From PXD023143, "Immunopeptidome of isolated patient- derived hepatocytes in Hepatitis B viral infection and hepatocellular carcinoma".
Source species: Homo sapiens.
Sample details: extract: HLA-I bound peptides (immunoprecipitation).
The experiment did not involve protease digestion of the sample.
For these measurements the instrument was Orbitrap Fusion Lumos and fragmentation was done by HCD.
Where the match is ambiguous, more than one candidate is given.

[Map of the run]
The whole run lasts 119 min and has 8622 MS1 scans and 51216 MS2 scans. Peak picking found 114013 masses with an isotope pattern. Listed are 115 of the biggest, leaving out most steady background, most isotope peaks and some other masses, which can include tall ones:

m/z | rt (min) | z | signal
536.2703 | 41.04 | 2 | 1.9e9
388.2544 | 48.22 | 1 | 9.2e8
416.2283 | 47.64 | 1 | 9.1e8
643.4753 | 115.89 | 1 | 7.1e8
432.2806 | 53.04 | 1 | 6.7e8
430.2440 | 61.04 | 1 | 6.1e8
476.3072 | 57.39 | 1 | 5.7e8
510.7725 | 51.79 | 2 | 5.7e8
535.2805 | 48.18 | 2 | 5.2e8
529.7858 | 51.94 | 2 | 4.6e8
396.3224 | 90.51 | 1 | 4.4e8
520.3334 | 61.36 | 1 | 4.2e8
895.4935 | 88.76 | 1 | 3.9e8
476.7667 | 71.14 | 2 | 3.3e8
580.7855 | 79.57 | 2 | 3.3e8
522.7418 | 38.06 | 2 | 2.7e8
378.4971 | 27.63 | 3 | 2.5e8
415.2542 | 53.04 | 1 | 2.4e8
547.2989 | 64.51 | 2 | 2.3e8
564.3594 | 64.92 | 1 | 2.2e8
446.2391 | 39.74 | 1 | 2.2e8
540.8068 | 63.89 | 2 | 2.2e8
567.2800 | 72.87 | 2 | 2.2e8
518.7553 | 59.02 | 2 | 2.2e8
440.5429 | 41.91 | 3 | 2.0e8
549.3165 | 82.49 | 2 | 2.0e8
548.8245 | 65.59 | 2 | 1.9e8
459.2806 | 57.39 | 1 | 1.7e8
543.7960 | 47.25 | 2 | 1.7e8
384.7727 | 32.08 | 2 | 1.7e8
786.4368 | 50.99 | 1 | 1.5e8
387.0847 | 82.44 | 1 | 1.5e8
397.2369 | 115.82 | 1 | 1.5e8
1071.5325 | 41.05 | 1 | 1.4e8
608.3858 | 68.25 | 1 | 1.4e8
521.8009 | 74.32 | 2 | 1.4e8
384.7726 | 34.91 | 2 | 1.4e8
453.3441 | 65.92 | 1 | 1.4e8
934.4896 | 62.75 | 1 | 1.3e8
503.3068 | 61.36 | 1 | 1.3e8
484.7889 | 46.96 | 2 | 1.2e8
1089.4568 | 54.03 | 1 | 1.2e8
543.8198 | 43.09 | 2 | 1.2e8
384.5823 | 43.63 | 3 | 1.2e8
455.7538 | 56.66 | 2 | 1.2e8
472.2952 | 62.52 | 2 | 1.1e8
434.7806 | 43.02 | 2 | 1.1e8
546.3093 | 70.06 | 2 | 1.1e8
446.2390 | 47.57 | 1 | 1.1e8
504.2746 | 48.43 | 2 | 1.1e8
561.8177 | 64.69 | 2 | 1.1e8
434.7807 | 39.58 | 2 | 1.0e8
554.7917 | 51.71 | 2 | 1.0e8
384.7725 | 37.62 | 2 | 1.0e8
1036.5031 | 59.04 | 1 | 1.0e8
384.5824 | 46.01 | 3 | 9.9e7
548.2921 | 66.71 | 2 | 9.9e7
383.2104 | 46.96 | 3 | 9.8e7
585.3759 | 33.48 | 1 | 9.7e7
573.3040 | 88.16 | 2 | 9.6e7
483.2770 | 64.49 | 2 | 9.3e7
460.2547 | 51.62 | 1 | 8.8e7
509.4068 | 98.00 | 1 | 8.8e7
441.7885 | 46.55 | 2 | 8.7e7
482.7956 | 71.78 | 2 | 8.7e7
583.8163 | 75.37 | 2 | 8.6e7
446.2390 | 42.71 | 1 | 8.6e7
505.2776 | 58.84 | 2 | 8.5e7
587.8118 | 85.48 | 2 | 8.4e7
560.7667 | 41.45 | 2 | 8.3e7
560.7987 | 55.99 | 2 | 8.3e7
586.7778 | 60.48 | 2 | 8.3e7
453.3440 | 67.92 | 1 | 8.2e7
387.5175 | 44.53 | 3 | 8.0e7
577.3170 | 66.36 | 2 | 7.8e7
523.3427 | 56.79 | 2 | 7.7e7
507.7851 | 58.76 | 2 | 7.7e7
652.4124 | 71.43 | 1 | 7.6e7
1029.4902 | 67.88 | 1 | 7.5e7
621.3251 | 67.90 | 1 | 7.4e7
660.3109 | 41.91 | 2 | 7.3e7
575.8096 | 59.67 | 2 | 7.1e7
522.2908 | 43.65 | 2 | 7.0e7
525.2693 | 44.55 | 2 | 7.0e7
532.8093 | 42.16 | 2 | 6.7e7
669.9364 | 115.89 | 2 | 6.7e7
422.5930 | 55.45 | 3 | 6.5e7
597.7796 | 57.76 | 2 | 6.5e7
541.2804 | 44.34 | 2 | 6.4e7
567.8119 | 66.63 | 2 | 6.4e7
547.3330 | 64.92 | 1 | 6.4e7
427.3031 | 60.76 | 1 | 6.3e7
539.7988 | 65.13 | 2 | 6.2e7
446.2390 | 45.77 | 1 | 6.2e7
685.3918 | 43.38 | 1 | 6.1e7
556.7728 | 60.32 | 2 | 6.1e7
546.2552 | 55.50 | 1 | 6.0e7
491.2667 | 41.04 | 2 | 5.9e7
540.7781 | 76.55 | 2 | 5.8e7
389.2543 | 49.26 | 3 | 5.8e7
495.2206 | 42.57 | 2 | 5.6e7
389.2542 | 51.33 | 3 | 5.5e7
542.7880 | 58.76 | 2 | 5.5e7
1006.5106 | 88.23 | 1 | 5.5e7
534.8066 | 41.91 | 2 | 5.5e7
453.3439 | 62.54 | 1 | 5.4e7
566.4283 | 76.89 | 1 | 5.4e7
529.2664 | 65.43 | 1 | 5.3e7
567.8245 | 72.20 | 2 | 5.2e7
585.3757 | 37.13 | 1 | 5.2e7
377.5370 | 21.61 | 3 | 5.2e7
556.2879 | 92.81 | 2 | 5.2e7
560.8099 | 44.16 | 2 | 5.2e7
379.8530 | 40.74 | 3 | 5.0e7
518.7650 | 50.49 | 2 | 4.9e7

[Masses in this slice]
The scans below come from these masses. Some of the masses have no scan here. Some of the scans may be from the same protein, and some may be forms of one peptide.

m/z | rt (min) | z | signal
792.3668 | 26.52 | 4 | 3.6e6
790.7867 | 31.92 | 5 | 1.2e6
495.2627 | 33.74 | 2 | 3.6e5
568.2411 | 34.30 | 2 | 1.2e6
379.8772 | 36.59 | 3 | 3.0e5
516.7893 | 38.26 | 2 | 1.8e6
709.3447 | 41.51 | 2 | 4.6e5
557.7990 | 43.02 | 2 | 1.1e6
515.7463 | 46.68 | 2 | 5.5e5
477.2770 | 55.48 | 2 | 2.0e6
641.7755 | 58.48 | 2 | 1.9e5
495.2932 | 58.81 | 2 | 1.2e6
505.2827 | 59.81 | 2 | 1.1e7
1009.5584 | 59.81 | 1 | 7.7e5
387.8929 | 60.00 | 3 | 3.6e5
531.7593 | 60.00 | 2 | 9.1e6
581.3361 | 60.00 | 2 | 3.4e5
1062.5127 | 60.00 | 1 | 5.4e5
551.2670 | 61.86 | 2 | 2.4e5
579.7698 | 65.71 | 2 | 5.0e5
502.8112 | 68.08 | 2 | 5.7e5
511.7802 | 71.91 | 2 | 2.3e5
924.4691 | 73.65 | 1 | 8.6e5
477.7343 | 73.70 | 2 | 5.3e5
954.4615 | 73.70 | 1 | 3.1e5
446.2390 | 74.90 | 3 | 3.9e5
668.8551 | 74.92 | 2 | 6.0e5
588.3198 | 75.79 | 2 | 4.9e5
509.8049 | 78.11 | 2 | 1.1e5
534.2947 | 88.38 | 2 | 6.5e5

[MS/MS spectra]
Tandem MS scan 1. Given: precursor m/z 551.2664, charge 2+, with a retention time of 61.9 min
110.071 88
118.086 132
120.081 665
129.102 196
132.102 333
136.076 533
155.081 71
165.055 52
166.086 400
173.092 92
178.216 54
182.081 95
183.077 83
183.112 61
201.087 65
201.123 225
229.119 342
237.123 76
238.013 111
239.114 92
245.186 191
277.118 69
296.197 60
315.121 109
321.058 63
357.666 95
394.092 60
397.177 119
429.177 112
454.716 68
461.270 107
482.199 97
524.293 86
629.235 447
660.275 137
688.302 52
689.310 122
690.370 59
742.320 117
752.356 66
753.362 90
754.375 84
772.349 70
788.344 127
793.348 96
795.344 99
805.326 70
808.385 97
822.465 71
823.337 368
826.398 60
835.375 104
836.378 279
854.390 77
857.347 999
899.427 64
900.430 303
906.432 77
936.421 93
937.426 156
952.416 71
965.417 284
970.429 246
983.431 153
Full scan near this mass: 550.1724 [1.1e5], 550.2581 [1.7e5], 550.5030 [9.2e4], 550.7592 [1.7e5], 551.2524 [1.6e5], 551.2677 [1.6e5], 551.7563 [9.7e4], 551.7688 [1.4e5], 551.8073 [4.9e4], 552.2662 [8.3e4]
Peptide candidates:
  THDQM(+15.99)IDLL | probable
  SHEQM(+15.99)IDLL | outside chance
More than one peptide fits the precursor and some of the fragments.
From: Signal-induced proliferation-associated 1-like protein 3 (SIPA1L3, O60292)
Assignments (best match): y1 (132.10); y2 (245.19); b2 (239.11); b4 (482.20); b5 (629.24); b5++ (315.12); b6 (742.32); b7 (857.35); b7++ (429.18); b8 (970.43); b7-CH4SO (793.35); b8-CH4SO (906.43); b8-H2O (952.42); Imm-H (110.07)

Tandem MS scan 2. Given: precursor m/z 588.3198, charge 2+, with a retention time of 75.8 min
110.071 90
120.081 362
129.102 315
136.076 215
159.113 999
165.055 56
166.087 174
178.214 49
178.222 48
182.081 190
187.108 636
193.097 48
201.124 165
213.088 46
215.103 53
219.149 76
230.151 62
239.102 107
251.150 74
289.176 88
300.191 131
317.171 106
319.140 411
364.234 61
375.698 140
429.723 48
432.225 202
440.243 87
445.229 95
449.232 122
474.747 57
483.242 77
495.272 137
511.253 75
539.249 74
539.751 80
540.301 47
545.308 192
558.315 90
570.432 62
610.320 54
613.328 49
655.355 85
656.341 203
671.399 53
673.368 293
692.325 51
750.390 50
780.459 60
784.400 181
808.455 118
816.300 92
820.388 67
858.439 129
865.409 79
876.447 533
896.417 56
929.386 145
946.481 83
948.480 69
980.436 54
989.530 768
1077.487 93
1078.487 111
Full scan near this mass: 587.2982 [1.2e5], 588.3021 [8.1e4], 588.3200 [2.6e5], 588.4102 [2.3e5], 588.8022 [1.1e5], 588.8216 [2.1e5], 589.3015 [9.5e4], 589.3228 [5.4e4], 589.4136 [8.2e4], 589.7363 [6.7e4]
Peptide candidates: not identified

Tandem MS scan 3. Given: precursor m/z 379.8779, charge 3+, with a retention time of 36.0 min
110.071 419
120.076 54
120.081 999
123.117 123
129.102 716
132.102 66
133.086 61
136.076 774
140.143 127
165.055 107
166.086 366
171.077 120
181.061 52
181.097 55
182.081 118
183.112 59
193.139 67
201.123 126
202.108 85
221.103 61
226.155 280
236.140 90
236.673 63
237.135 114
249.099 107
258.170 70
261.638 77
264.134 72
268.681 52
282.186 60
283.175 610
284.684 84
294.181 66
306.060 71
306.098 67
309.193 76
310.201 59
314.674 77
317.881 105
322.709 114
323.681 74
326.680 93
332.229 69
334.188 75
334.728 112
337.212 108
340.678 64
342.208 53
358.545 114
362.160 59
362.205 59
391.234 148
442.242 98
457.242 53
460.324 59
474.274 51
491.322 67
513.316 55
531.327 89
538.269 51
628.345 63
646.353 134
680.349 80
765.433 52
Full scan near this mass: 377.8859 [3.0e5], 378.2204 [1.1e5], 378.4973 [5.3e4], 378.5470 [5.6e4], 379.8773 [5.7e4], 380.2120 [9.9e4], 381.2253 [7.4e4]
Peptide candidates: unidentified

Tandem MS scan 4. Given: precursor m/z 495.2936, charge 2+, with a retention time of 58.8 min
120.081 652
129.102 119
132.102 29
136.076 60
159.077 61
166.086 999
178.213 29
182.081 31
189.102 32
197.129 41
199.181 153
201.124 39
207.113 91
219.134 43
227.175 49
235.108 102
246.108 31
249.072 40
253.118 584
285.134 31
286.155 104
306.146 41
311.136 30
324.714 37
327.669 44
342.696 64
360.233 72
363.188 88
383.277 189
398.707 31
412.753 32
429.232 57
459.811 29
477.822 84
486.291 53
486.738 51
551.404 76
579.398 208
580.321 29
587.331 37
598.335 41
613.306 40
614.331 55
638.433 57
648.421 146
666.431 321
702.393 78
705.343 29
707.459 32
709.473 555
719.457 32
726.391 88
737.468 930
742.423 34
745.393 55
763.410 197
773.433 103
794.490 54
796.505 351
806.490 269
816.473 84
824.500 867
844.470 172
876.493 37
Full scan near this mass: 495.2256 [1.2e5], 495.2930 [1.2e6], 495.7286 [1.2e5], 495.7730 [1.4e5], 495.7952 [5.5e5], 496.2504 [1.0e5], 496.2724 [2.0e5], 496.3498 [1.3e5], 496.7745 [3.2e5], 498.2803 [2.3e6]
Peptide candidates:
  LIRPVSASF | secure
From: ATP synthase F(0) complex subunit C1, mitochondrial (ATP5MC1, P05496)
Assignments: y1 (166.09); y2 (253.12); y7 (763.41); y8 (876.49); b2 (227.18); b3 (383.28); b5 (579.40); b6 (666.43); b7 (737.47); b8 (824.50); b8++ (412.75); y2-H2O (235.11); y3-H2O (306.15); y7-H2O (745.39); b6-H2O (648.42); b6-H2O++ (324.71); b7-H2O (719.46); b7-H2O++ (360.23); b8-H2O (806.49); a2 (199.18); a5 (551.40); a6 (638.43); a7 (709.47); a8 (796.51); parent-H2O++ (486.29); internal SA (159.08); internal PV (197.13); internal SAS (246.11); Imm-F (120.08)

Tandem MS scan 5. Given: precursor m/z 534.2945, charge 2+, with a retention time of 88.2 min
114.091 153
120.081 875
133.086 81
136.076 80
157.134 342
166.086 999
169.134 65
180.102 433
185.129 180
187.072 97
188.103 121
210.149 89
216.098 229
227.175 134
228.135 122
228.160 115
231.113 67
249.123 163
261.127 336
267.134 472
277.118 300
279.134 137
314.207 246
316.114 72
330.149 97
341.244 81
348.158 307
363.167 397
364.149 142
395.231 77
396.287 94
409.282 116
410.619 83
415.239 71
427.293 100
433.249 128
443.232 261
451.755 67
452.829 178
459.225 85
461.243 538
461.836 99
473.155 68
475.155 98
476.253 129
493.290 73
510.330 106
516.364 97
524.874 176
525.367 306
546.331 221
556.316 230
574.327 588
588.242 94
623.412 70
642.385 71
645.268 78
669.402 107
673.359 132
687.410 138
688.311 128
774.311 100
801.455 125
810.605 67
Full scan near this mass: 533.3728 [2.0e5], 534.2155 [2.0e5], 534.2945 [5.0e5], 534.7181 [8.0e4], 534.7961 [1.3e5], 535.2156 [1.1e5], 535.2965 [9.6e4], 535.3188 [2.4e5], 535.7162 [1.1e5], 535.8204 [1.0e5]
Peptide candidates:
  LM(+15.99)SLIINTF | secure
From: Heat shock protein HSP 90-beta (HSP90AB1, P08238) (or a close relative)
Assignments: y1 (166.09); y2 (267.13); b2 (261.13); b3 (348.16); b4 (461.24); b5 (574.33); b6 (687.41); b7 (801.46); y2-H2O (249.12); y3-H2O (363.17); y3-NH3 (364.15); y4-H2O (476.25); b3-H2O (330.15); b4-H2O (443.23); b5-CH4SO (510.33); b5-H2O (556.32); b6-CH4SO (623.41); b6-H2O (669.40); a4 (433.25); a5 (546.33); internal NT-CO (188.10); internal NT (216.10); internal LI (227.18); internal IN (228.14); internal SLI (314.21); internal SLII (427.29); Imm-F (120.08)

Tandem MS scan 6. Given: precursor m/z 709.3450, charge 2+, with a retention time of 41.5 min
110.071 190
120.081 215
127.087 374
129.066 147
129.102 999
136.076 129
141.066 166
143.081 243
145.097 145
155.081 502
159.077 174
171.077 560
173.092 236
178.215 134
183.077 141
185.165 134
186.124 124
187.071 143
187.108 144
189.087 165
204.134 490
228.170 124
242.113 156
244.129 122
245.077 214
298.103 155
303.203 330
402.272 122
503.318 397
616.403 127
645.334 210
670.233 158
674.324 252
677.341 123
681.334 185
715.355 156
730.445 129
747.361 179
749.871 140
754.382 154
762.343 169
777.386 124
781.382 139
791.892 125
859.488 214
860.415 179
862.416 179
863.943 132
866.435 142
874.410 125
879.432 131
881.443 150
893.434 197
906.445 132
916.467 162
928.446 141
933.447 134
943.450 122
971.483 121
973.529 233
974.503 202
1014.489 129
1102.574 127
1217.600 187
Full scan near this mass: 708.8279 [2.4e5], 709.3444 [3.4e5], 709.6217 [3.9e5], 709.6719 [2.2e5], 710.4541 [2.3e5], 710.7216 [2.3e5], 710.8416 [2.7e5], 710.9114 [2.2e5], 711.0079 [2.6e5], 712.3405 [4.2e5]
Peptide candidates:
  EADENENITVVKG | secure
From: MICOS complex subunit MIC19 (CHCHD3, Q9NX63)
Assignments: y2 (204.13); y3 (303.20); y4 (402.27); y5 (503.32); y6 (616.40); y7 (730.45); y8 (859.49); y9 (973.53); y10 (1102.57); y11 (1217.60); y2-H2O (186.12); y2-NH3 (187.11); b2-H2O (183.08); b3-H2O (298.10); b6-H2O (670.23); a2 (173.09)

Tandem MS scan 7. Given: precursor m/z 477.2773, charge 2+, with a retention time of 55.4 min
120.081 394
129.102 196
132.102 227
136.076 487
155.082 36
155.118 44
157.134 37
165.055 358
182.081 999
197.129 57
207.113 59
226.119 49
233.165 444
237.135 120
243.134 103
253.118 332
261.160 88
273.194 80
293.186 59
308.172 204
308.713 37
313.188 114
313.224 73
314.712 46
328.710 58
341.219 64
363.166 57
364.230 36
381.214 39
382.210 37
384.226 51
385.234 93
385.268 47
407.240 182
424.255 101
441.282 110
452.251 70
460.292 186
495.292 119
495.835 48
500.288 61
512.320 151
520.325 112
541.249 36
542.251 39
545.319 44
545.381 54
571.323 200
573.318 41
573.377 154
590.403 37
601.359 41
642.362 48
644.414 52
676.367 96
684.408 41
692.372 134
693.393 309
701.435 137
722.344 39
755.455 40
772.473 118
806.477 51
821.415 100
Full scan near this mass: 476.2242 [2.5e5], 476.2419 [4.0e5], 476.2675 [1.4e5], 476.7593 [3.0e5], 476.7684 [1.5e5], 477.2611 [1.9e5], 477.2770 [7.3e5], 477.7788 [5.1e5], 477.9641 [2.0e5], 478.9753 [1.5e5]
Peptide candidates:
  FIKAIQAY | secure
From: Calponin-3 (CNN3, Q15417)
Assignments: y1 (182.08); y2 (253.12); y6 (693.39); y7 (806.48); b2 (261.16); b4 (460.29); b5 (573.38); b6 (701.44); b7 (772.47); y3-H2O (363.17); y6-NH3 (676.37); b6-NH3 (684.41); a2 (233.17); a5 (545.38); internal AIQ (313.19); internal IKA (313.22); internal AIQA (384.23); internal KAIQ (441.28); Imm-F (120.08); Imm-Y (136.08)

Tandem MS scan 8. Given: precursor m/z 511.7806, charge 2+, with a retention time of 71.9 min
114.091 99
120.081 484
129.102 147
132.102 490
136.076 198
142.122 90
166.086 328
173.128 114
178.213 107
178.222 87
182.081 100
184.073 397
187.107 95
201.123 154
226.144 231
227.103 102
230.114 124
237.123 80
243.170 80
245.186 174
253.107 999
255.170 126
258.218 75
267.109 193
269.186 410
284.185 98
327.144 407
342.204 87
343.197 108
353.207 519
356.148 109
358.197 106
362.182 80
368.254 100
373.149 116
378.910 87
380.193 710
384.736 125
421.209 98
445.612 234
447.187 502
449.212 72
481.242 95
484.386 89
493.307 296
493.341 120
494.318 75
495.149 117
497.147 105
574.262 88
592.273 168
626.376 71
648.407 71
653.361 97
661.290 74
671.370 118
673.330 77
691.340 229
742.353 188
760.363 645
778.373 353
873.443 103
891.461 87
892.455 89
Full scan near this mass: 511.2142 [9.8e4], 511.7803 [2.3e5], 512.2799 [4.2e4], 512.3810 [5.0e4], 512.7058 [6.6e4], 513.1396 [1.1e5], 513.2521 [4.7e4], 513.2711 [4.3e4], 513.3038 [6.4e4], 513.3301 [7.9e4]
Peptide candidates:
  EHLPDVSLI | secure
From: Protein Hook homolog 2 (HOOK2, Q96ED9)
Assignments: y1 (132.10); y2 (245.19); b2 (267.11); b3 (380.19); b5 (592.27); b6 (691.34); b7 (778.37); b8 (891.46); y1-H2O (114.09); b3-H2O (362.18); b5-H2O (574.26); b6-H2O (673.33); b7-H2O (760.36); b8-H2O (873.44)

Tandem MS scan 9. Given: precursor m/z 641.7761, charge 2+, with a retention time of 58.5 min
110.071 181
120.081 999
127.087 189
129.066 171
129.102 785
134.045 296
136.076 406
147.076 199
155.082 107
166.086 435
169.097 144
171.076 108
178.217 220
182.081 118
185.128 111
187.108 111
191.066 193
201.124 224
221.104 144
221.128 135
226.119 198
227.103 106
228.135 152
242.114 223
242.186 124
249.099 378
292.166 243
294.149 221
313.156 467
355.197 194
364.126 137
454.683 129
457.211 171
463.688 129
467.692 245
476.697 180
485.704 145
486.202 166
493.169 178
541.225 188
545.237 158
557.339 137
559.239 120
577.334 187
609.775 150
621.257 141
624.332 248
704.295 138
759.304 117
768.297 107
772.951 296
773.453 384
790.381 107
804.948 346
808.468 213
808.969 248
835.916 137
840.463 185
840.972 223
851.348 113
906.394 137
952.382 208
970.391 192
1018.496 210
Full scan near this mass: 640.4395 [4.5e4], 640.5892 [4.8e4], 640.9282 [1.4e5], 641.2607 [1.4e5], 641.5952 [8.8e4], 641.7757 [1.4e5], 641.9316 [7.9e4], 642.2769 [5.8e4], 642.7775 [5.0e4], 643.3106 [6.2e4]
Peptide candidates:
  (-17.03)-QHDEKM(+15.99)TTFF | secure
From: DmX-like protein 2 (DMXL2, Q8TDJ6)
Assignments: y1 (166.09); y2 (313.16); y6 (790.38); b2 (249.10); b3 (364.13); b4 (493.17); b5 (621.26); b6 (768.30); b8 (970.39); b8++ (485.70); b9++ (559.24); b7-H2O (851.35); b8-CH4SO (906.39); b8-H2O (952.38); b8-H2O++ (476.70); a2 (221.10); parent-CH4SO++ (609.78); Imm-H (110.07); Imm-F (120.08); b8++ iso1 (486.20)

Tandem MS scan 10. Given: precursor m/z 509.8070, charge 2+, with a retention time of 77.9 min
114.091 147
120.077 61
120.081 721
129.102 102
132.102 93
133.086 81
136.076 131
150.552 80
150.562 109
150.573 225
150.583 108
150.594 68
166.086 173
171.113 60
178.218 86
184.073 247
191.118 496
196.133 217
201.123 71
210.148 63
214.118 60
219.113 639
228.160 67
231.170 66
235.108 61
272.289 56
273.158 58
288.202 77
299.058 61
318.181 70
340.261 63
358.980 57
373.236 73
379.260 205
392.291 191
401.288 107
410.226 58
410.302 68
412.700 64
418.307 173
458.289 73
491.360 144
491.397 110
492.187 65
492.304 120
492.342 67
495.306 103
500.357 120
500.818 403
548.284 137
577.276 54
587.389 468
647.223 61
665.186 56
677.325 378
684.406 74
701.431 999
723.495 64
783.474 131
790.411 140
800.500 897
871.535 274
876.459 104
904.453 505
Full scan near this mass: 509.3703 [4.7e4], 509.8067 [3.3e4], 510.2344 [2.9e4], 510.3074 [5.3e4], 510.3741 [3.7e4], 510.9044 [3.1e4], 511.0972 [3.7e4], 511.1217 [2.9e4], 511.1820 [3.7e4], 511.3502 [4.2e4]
Peptide candidates:
  FAVNSVLRL | secure
From: Zinc finger protein 25 (ZNF25, P17030)
Assignments: y1 (132.10); y2 (288.20); y3 (401.29); y4 (500.36); y5 (587.39); y6 (701.43); y7 (800.50); y8 (871.54); b2 (219.11); b3 (318.18); y1-H2O (114.09); y6-NH3 (684.41); y7-NH3 (783.47); a2 (191.12); internal AV (171.11); internal VN (214.12); Imm-F (120.08)

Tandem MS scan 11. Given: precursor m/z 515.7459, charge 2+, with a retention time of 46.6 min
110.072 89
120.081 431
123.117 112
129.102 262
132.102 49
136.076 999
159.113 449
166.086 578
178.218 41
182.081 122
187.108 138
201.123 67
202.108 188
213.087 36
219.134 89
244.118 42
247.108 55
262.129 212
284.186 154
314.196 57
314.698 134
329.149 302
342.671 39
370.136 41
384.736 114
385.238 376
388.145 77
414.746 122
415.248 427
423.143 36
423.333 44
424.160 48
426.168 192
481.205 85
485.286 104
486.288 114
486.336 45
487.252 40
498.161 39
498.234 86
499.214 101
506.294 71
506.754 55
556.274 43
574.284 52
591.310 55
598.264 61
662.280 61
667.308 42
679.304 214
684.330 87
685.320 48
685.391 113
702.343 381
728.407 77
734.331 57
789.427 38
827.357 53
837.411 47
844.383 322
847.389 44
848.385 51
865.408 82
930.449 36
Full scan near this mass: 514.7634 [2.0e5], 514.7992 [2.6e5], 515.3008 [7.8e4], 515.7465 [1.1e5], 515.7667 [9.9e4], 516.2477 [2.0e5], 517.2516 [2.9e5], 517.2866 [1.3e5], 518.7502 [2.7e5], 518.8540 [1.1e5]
Peptide candidates:
  SVKDGSQYF | secure
From: Copine-8 (CPNE8, Q86YQ8)
Assignments: y1 (166.09); y2 (329.15); y7 (844.38); b2 (187.11); b5 (487.25); b6 (574.28); b7 (702.34); b8 (865.41); y7-NH3 (827.36); b6-H2O (556.27); b7-H2O (684.33); b7-NH3 (685.32); b7-H2O++ (342.67); b8-H2O (847.39); b8-NH3 (848.39); a2 (159.11); a8 (837.41); internal DGSQ (388.15); Imm-F (120.08); Imm-Y (136.08)

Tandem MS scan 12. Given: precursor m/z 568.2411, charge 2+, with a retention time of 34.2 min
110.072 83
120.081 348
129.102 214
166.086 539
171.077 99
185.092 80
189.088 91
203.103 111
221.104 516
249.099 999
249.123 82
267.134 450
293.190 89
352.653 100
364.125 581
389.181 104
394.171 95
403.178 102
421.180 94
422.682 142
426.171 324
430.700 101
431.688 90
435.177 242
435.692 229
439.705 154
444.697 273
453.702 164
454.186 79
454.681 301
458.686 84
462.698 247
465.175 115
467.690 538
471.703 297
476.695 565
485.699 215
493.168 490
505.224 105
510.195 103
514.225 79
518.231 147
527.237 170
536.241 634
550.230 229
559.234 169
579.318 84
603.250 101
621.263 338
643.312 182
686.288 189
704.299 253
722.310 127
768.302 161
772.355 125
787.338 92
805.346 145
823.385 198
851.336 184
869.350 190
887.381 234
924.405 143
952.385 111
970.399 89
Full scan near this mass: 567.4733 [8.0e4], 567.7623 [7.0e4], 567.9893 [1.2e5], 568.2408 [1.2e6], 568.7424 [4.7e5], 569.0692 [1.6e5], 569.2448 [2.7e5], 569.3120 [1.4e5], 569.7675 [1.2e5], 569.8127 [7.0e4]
Relative to scan 9, this peptide measures about 147.07 Da lighter. The peaks in common include scan 9's b2, b3, b4, b5, b6, b8, b8++ and y1. Shifted by that mass: scan 9's y6 to 643.31 (y5 here).
Peptide candidates:
  (-17.03)-QHDEKM(+15.99)TTF | secure
From: DmX-like protein 2 (DMXL2, Q8TDJ6)
Assignments: y1 (166.09); y2 (267.13); y5 (643.31); y6 (772.36); y7 (887.38); b2 (249.10); b3 (364.13); b4 (493.17); b5 (621.26); b6 (768.30); b7 (869.35); b7++ (435.18); b8 (970.40); b8++ (485.70); y2-H2O (249.12); y5-CH4SO (579.32); y7-CH4SO (823.39); b5-H2O (603.25); b6-CH4SO (704.30); b7-CH4SO (805.35); b7-H2O (851.34); b7-H2O++ (426.17); b8-H2O (952.39); b8-H2O++ (476.70); a2 (221.10); a4 (465.18); parent-CH4SO++ (536.24); parent-H2O++ (559.23); internal TT-H2O (185.09); internal TT (203.10); Imm-H (110.07); Imm-F (120.08)

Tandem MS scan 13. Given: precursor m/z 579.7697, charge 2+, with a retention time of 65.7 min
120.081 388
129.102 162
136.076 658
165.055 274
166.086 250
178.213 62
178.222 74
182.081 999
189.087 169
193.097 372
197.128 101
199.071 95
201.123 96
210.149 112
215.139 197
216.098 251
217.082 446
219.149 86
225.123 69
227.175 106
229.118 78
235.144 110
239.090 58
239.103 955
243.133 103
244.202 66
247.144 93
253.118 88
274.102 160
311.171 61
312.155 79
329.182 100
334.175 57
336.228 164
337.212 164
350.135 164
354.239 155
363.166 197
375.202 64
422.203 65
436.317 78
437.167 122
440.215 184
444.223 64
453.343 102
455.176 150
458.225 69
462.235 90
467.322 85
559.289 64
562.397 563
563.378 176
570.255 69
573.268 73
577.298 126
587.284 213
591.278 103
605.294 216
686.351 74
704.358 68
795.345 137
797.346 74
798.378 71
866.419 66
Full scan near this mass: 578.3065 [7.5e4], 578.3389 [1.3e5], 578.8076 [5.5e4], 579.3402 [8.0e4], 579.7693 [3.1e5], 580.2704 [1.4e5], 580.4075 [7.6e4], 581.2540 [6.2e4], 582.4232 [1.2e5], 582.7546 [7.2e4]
Peptide candidates:
  EISQFVSEGY | secure
From: DNA repair protein SWI5 homolog (SWI5, Q1ZZU3)
Assignments: y1 (182.08); y2 (239.10); y4 (455.18); b2 (243.13); b4 (458.23); b5 (605.29); b6 (704.36); y3-H2O (350.14); y4-H2O (437.17); b2-H2O (225.12); b3-H2O (312.16); b4-H2O (440.22); b5-H2O (587.28); b6-H2O (686.35); a2 (215.14); a5 (577.30); internal SE-CO (189.09); internal SE-H2O (199.07); internal IS (201.12); internal SQ (216.10); internal SE (217.08); internal FV-CO (219.15); internal FV (247.14); internal SEG (274.10); internal ISQ-H2O (311.17); internal ISQ (329.18); internal FVS (334.18); internal SQF (363.17); internal QFV (375.20); internal SQFV (462.24); Imm-F (120.08); Imm-Y (136.08)

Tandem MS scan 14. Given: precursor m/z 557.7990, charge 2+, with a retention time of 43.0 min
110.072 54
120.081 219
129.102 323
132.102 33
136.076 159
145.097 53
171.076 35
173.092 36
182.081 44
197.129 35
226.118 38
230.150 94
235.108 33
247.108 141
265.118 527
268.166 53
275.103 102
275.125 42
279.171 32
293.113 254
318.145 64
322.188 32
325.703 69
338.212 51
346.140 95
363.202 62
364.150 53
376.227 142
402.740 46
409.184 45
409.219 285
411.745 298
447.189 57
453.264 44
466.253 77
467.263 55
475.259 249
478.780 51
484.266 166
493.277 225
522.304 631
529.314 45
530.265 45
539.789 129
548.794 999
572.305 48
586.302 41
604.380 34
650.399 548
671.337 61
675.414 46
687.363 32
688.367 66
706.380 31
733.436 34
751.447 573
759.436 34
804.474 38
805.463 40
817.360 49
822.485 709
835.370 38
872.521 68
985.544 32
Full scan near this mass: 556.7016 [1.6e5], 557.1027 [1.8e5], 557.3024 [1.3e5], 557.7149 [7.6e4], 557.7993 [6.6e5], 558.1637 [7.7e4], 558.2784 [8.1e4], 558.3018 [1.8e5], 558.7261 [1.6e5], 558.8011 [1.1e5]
Peptide candidates:
  EYATKISRF | secure
From: PITH domain-containing protein 1 (PITHD1, Q9GZP4)
Assignments: y2 (322.19); y3 (409.22); y4 (522.30); y5 (650.40); y5++ (325.70); y6 (751.45); y6++ (376.23); y7 (822.49); y7++ (411.75); y8 (985.54); y8++ (493.28); b2 (293.11); b3 (364.15); b6 (706.38); b8++ (475.26); y6-H2O (733.44); y7-H2O (804.47); y7-NH3 (805.46); y7-H2O++ (402.74); b2-H2O (275.10); b3-H2O (346.14); b4-H2O (447.19); b6-H2O (688.37); b8-H2O++ (466.25); a2 (265.12); parent-H2O++ (548.79); internal AT-CO (145.10); internal AT (173.09); internal TK (230.15); internal YA (235.11); Imm-F (120.08); Imm-Y (136.08)

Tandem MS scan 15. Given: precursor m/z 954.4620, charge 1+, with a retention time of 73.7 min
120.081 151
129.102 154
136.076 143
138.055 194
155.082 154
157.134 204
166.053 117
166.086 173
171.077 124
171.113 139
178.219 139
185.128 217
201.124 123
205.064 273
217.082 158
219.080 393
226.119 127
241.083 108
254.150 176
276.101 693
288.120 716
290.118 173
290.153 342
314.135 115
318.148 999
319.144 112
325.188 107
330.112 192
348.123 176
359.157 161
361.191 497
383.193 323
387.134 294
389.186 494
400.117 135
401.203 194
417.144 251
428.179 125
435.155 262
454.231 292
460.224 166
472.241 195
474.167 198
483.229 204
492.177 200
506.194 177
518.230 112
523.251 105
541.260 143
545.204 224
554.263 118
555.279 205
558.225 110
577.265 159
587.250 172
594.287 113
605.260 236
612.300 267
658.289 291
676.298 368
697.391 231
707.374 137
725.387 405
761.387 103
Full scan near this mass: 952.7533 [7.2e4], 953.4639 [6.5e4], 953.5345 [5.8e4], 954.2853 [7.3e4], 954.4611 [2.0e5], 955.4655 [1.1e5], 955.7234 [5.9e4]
Peptide candidates:
  ALSEAM(+15.99)GLF | secure
From: ATP synthase F(0) complex subunit C1, mitochondrial (ATP5MC1, P05496) (or a close relative)
Assignments: y1 (166.09); y4 (483.23); y5 (554.26); b2 (185.13); b4 (401.20); b5 (472.24); b7 (676.30); b4-H2O (383.19); b5-H2O (454.23); b6-CH4SO (555.28); b7-CH4SO (612.30); b7-H2O (658.29); b8-CH4SO (725.39); a2 (157.13); Imm-F (120.08)

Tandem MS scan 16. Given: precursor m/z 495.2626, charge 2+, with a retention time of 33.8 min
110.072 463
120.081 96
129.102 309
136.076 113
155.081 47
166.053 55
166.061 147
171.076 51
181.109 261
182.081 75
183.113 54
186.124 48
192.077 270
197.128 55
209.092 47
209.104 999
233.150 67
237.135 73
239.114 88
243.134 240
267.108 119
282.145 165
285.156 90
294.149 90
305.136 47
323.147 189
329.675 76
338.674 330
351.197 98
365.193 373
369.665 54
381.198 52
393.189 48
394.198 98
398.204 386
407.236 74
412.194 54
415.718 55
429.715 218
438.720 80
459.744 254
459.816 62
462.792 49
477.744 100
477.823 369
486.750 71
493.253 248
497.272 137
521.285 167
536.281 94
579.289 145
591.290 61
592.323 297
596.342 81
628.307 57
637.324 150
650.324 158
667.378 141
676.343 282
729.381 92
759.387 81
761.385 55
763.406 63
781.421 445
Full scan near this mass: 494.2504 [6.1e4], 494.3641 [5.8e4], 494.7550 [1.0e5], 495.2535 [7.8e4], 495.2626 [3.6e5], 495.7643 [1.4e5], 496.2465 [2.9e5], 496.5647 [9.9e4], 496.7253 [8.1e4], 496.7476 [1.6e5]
Peptide candidates:
  AHNAVVHEL | secure
From: NF-kappa-B inhibitor zeta (NFKBIZ, Q9BYH8)
Assignments: y3 (398.20); y4 (497.27); y5 (596.34); y6 (667.38); y7 (781.42); y8++ (459.74); b2 (209.10); b3 (323.15); b5 (493.25); b6 (592.32); b7 (729.38); b7++ (365.19); b8++ (429.72); y2-H2O (243.13); y7-H2O (763.41); b3-H2O (305.14); a2 (181.11); parent-NH3++ (486.75); internal VH (237.14); internal HE-CO (239.11); internal HE (267.11); internal NAV (285.16); Imm-H (110.07)

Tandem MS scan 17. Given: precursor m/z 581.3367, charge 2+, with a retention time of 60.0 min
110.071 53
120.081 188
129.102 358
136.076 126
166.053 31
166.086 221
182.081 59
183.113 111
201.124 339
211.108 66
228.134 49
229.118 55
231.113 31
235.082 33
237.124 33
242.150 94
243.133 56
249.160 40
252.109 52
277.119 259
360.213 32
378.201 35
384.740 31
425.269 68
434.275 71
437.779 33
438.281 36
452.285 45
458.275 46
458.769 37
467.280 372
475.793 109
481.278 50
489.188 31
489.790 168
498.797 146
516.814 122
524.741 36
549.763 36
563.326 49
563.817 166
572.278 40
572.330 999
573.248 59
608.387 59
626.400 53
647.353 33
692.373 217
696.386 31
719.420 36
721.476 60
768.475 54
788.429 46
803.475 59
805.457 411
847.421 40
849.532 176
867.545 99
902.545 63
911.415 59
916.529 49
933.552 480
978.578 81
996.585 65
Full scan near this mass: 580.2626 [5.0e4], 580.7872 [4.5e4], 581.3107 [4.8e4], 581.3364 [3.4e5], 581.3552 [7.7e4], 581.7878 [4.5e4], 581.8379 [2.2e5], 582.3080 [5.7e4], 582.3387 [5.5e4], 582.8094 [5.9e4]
Peptide candidates:
  EVKLRLQEF | secure
From: Histone deacetylase 5 (HDAC5, Q9UQL6)
Assignments: y1 (166.09); y5 (692.37); y6 (805.46); y7 (933.55); y7++ (467.28); y8++ (516.81); b2 (229.12); b5 (626.40); b7 (867.55); b7++ (434.28); b8 (996.59); b8++ (498.80); y2-H2O (277.12); y6-NH3 (788.43); y7-NH3 (916.53); y7-H2O++ (458.28); y7-NH3++ (458.77); b2-H2O (211.11); b4-H2O (452.29); b5-H2O (608.39); b6-H2O (721.48); b7-H2O (849.53); b7-H2O++ (425.27); b8-H2O (978.58); b8-H2O++ (489.79); a2 (201.12); parent-H2O++ (572.33); internal LQ (242.15); Imm-F (120.08)

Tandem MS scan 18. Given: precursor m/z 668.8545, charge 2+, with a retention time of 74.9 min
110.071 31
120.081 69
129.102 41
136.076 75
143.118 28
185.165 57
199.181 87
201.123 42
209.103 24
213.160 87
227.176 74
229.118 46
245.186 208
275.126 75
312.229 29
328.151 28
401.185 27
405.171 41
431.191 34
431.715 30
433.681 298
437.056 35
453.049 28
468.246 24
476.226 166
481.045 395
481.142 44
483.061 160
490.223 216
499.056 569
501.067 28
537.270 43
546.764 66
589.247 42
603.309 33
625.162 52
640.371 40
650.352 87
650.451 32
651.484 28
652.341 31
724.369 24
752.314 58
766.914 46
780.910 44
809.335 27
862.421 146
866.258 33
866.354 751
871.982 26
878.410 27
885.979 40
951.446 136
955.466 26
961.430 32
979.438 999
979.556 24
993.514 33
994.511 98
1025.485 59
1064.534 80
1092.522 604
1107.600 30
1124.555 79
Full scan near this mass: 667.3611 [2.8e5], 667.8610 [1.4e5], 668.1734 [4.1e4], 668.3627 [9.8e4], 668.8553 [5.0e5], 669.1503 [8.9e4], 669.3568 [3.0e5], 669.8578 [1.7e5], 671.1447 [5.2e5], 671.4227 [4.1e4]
Peptide candidates:
  HHAQDYGGLLLL | secure
From: Coatomer subunit beta' (COPB2, P35606)
Assignments: y2 (245.19); b2 (275.13); b5 (589.25); b6 (752.31); b7 (809.34); b7++ (405.17); b8 (866.35); b8++ (433.68); b9 (979.44); b9++ (490.22); b10 (1092.52); b10++ (546.76); b11++ (603.31); y2-H2O (227.18); b3-H2O (328.15); b9-H2O (961.43); a9 (951.45); a10 (1064.53); internal HA (209.10); Imm-H (110.07); Imm-Y (136.08)

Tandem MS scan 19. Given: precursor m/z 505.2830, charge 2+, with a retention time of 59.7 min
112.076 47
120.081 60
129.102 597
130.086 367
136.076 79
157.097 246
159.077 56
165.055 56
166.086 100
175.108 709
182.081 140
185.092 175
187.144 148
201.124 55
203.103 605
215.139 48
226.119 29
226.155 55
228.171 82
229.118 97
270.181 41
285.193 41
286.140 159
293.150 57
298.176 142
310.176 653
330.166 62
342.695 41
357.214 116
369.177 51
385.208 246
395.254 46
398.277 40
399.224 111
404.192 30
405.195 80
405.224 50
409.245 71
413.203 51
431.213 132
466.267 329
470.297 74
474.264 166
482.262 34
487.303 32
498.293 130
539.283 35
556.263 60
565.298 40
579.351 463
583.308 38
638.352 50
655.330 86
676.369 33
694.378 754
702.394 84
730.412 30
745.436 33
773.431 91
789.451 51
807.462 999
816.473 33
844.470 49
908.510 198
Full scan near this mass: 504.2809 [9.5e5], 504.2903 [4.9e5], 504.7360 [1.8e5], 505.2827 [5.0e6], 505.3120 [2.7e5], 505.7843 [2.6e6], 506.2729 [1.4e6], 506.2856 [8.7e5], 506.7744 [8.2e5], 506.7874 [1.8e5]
Peptide candidates:
  TTIDIGVKY | secure
From: Calponin-3 (CNN3, Q15417)
Assignments: y1 (182.08); y2 (310.18); y3 (409.25); y4 (466.27); y5 (579.35); y6 (694.38); y7 (807.46); y8 (908.51); b2 (203.10); b4 (431.21); y2-NH3 (293.15); y6-H2O (676.37); y7-H2O (789.45); b2-H2O (185.09); b3-H2O (298.18); b4-H2O (413.20); b6-H2O (583.31); a2 (175.11); internal GV-CO (129.10); internal GV (157.10); internal TI-CO (187.14); internal ID-CO (201.12); internal TI (215.14); internal VK (228.17); internal ID (229.12); internal IGV (270.18); internal GVK (285.19); internal DIG (286.14); internal TID (330.17); internal DIGV (385.21); internal IGVK (398.28); internal IDIG (399.22); Imm-Y (136.08)

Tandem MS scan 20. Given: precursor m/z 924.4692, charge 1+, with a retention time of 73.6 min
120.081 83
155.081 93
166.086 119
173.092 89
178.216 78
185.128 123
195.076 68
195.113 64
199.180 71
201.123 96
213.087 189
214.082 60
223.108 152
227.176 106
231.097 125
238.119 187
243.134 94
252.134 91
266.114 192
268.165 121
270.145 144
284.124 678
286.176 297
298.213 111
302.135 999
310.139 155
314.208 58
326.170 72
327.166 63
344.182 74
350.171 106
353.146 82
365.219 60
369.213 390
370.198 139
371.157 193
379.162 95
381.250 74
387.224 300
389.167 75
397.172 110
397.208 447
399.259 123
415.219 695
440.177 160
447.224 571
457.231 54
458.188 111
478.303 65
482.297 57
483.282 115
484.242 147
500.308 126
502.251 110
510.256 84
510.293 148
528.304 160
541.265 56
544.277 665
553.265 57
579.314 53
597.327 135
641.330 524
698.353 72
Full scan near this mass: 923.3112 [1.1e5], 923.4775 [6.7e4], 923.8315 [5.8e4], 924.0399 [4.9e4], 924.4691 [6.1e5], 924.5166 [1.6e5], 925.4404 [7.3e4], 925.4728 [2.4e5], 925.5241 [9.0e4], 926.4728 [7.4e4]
Peptide candidates:
  ETALLSSGF | secure
From: Heat shock protein HSP 90-beta (HSP90AB1, P08238) (or a close relative)
Assignments: y1 (166.09); y2 (223.11); y3 (310.14); y4 (397.17); y5 (510.26); b2 (231.10); b3 (302.14); b4 (415.22); b5 (528.30); y4-H2O (379.16); b4-H2O (397.21); b5-H2O (510.29); b6-H2O (597.33); a4 (387.22); a5 (500.31); internal TAL-H2O (268.17); internal TAL (286.18); internal ALL (298.21); internal LLS (314.21); internal TALL (399.26); Imm-F (120.08)

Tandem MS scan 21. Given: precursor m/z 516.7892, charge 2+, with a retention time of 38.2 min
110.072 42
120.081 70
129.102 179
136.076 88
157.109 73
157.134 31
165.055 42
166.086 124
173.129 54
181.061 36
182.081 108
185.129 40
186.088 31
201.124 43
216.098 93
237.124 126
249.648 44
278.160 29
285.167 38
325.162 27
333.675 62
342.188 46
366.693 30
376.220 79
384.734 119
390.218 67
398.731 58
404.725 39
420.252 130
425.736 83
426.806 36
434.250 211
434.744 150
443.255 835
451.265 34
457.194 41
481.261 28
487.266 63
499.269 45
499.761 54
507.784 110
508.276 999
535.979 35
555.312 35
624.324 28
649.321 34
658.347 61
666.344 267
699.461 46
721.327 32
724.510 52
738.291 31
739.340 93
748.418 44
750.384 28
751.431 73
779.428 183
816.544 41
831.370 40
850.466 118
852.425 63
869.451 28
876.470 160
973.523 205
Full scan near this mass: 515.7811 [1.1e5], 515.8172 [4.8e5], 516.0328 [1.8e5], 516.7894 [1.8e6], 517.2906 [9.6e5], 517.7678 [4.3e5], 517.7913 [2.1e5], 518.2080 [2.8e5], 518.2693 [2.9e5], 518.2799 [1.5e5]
Peptide candidates:
  RQGRGQIAF | secure
From: Programmed cell death protein 6 (PDCD6, O75340)
Assignments: y1 (166.09); y2 (237.12); y7 (748.42); y8 (876.47); b2 (285.17); b3 (342.19); b4++ (249.65); b5 (555.31); b5++ (278.16); b7++ (398.73); b8++ (434.25); b3-NH3 (325.16); b4-NH3 (481.26); b6-NH3 (666.34); b6-NH3++ (333.68); b7-NH3 (779.43); b7-NH3++ (390.22); b8-NH3 (850.47); b8-NH3++ (425.74); parent-H2O++ (507.78); parent-NH3++ (508.28); internal IA-CO (157.13); internal IA (185.13); internal QG (186.09); Imm-F (120.08)

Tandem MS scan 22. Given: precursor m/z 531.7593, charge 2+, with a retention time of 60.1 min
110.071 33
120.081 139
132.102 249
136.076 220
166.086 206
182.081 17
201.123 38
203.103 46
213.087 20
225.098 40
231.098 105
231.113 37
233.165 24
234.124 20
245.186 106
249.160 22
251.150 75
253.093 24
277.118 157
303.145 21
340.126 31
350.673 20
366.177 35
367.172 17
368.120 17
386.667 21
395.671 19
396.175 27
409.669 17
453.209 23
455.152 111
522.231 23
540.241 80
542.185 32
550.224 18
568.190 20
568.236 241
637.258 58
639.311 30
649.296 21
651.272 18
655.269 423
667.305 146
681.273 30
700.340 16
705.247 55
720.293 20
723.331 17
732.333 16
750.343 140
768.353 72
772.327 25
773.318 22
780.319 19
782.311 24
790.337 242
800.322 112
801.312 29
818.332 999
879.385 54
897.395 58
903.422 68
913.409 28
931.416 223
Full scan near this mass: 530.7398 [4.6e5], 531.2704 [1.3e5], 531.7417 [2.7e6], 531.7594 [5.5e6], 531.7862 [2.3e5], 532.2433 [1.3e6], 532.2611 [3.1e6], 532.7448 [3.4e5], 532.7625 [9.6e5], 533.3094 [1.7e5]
Peptide candidates:
  LHDSSDYLL | secure
From: Ceramide synthase 2 (CERS2, Q96G23) (or a close relative)
Assignments: y1 (132.10); y2 (245.19); b2 (251.15); b3 (366.18); b4 (453.21); b5 (540.24); b6 (655.27); b7 (818.33); b7++ (409.67); b8 (931.42); b5-H2O (522.23); b6-H2O (637.26); b7-H2O (800.32); b8-H2O (913.41); a7 (790.34); a8 (903.42); internal HD (253.09); Imm-H (110.07); Imm-Y (136.08)
Looks chimeric with: SHDDIVTEF/2 at m/z 531.74, with y1 (166.09); b2 (225.10); b3 (340.13); y3 (396.18); b4 (455.15); b5 (568.24); b6 (667.31); b7 (768.35); b8 (897.40)

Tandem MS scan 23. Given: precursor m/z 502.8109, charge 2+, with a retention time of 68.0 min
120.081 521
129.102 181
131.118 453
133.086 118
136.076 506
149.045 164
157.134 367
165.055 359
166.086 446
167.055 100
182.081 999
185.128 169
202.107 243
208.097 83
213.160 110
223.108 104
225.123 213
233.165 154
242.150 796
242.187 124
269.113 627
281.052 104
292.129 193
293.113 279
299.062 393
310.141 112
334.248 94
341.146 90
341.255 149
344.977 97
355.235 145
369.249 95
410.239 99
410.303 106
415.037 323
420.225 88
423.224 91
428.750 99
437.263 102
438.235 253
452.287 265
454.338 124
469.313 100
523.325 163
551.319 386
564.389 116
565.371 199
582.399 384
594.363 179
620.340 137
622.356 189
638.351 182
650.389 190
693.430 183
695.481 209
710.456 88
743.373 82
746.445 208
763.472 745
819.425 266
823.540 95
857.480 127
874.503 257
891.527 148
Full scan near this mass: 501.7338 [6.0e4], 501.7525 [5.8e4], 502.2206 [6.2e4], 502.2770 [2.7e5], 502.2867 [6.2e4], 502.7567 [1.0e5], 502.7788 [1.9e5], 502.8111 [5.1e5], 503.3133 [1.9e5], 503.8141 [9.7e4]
Peptide candidates:
  LQLKVLQY | probable
Assignments: y1 (182.08); y2 (310.14); y3 (423.22); y5 (650.39); y6 (763.47); y7 (891.53); b2 (242.15); b3 (355.24); b5 (582.40); b6 (695.48); b7 (823.54); y2-H2O (292.13); y2-NH3 (293.11); y6-NH3 (746.45); y7-NH3 (874.50); b2-NH3 (225.12); b4-H2O++ (233.17); b5-H2O (564.39); b5-NH3 (565.37); internal LKV (341.26); internal LKVL (454.34); internal QLKV (469.31); Imm-Y (136.08)

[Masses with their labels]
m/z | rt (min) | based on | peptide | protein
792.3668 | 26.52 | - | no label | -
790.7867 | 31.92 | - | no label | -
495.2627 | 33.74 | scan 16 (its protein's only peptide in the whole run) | AHNAVVHEL | NFKBIZ (rests on one peptide)
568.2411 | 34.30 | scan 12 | (-17.03)-QHDEKM(+15.99)TTF | DMXL2
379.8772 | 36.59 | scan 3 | no label | -
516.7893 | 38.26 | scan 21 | RQGRGQIAF | PDCD6
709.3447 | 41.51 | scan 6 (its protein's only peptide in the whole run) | EADENENITVVKG | CHCHD3 (rests on one peptide)
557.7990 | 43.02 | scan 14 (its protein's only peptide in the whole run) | EYATKISRF | PITHD1 (rests on one peptide)
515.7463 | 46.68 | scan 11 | SVKDGSQYF | CPNE8
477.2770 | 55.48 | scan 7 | FIKAIQAY | CNN3
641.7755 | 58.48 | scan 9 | (-17.03)-QHDEKM(+15.99)TTFF | DMXL2
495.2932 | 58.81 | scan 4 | LIRPVSASF | ATP5MC1
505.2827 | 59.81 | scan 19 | TTIDIGVKY | CNN3
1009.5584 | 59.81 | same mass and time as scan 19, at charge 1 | TTIDIGVKY | CNN3
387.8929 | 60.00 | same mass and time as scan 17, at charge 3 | EVKLRLQEF | HDAC5
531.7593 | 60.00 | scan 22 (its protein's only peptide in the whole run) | LHDSSDYLL | CERS2 (or a close relative) (rests on one peptide)
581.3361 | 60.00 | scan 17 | EVKLRLQEF | HDAC5
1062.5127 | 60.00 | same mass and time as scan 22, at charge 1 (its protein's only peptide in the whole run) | LHDSSDYLL | CERS2 (or a close relative) (rests on one peptide)
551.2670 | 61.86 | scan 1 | THDQM(+15.99)IDLL | SIPA1L3
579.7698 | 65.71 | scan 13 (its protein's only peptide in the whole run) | EISQFVSEGY | SWI5 (rests on one peptide)
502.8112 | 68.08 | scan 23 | LQLKVLQY | -
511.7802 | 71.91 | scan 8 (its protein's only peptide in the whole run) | EHLPDVSLI | HOOK2 (rests on one peptide)
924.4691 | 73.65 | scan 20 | ETALLSSGF | HSP90AB1 (or a close relative)
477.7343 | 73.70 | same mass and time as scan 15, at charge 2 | ALSEAM(+15.99)GLF | ATP5MC1 (or a close relative)
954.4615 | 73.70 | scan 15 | ALSEAM(+15.99)GLF | ATP5MC1 (or a close relative)
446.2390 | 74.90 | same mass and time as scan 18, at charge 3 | HHAQDYGGLLLL | COPB2
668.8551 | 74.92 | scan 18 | HHAQDYGGLLLL | COPB2
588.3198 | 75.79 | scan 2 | no label | -
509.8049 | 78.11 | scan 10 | FAVNSVLRL | ZNF25
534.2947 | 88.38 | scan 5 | LM(+15.99)SLIINTF | HSP90AB1 (or a close relative)

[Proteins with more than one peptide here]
- Scans 4 and 15: 2 peptides of ATP synthase F(0) complex subunit C1, mitochondrial (ATP5MC1, P05496). These scans cover residues 21-29 and 116-124 of its 136 residues. 1 of the peptides could also come from a close relative.
- Scans 5 and 20: 2 peptides of Heat shock protein HSP 90-beta (HSP90AB1, P08238). These scans cover residues 24-32 and 660-668 of its 724 residues. Each could also come from a close relative.
- Scans 7 and 19: 2 peptides of Calponin-3 (CNN3, Q15417). These scans cover residues 89-96 and 136-144 of its 329 residues.
- Scans 9 and 12: 2 peptides of DmX-like protein 2 (DMXL2, Q8TDJ6). These scans cover residues 1686-1695 of its 3036 residues.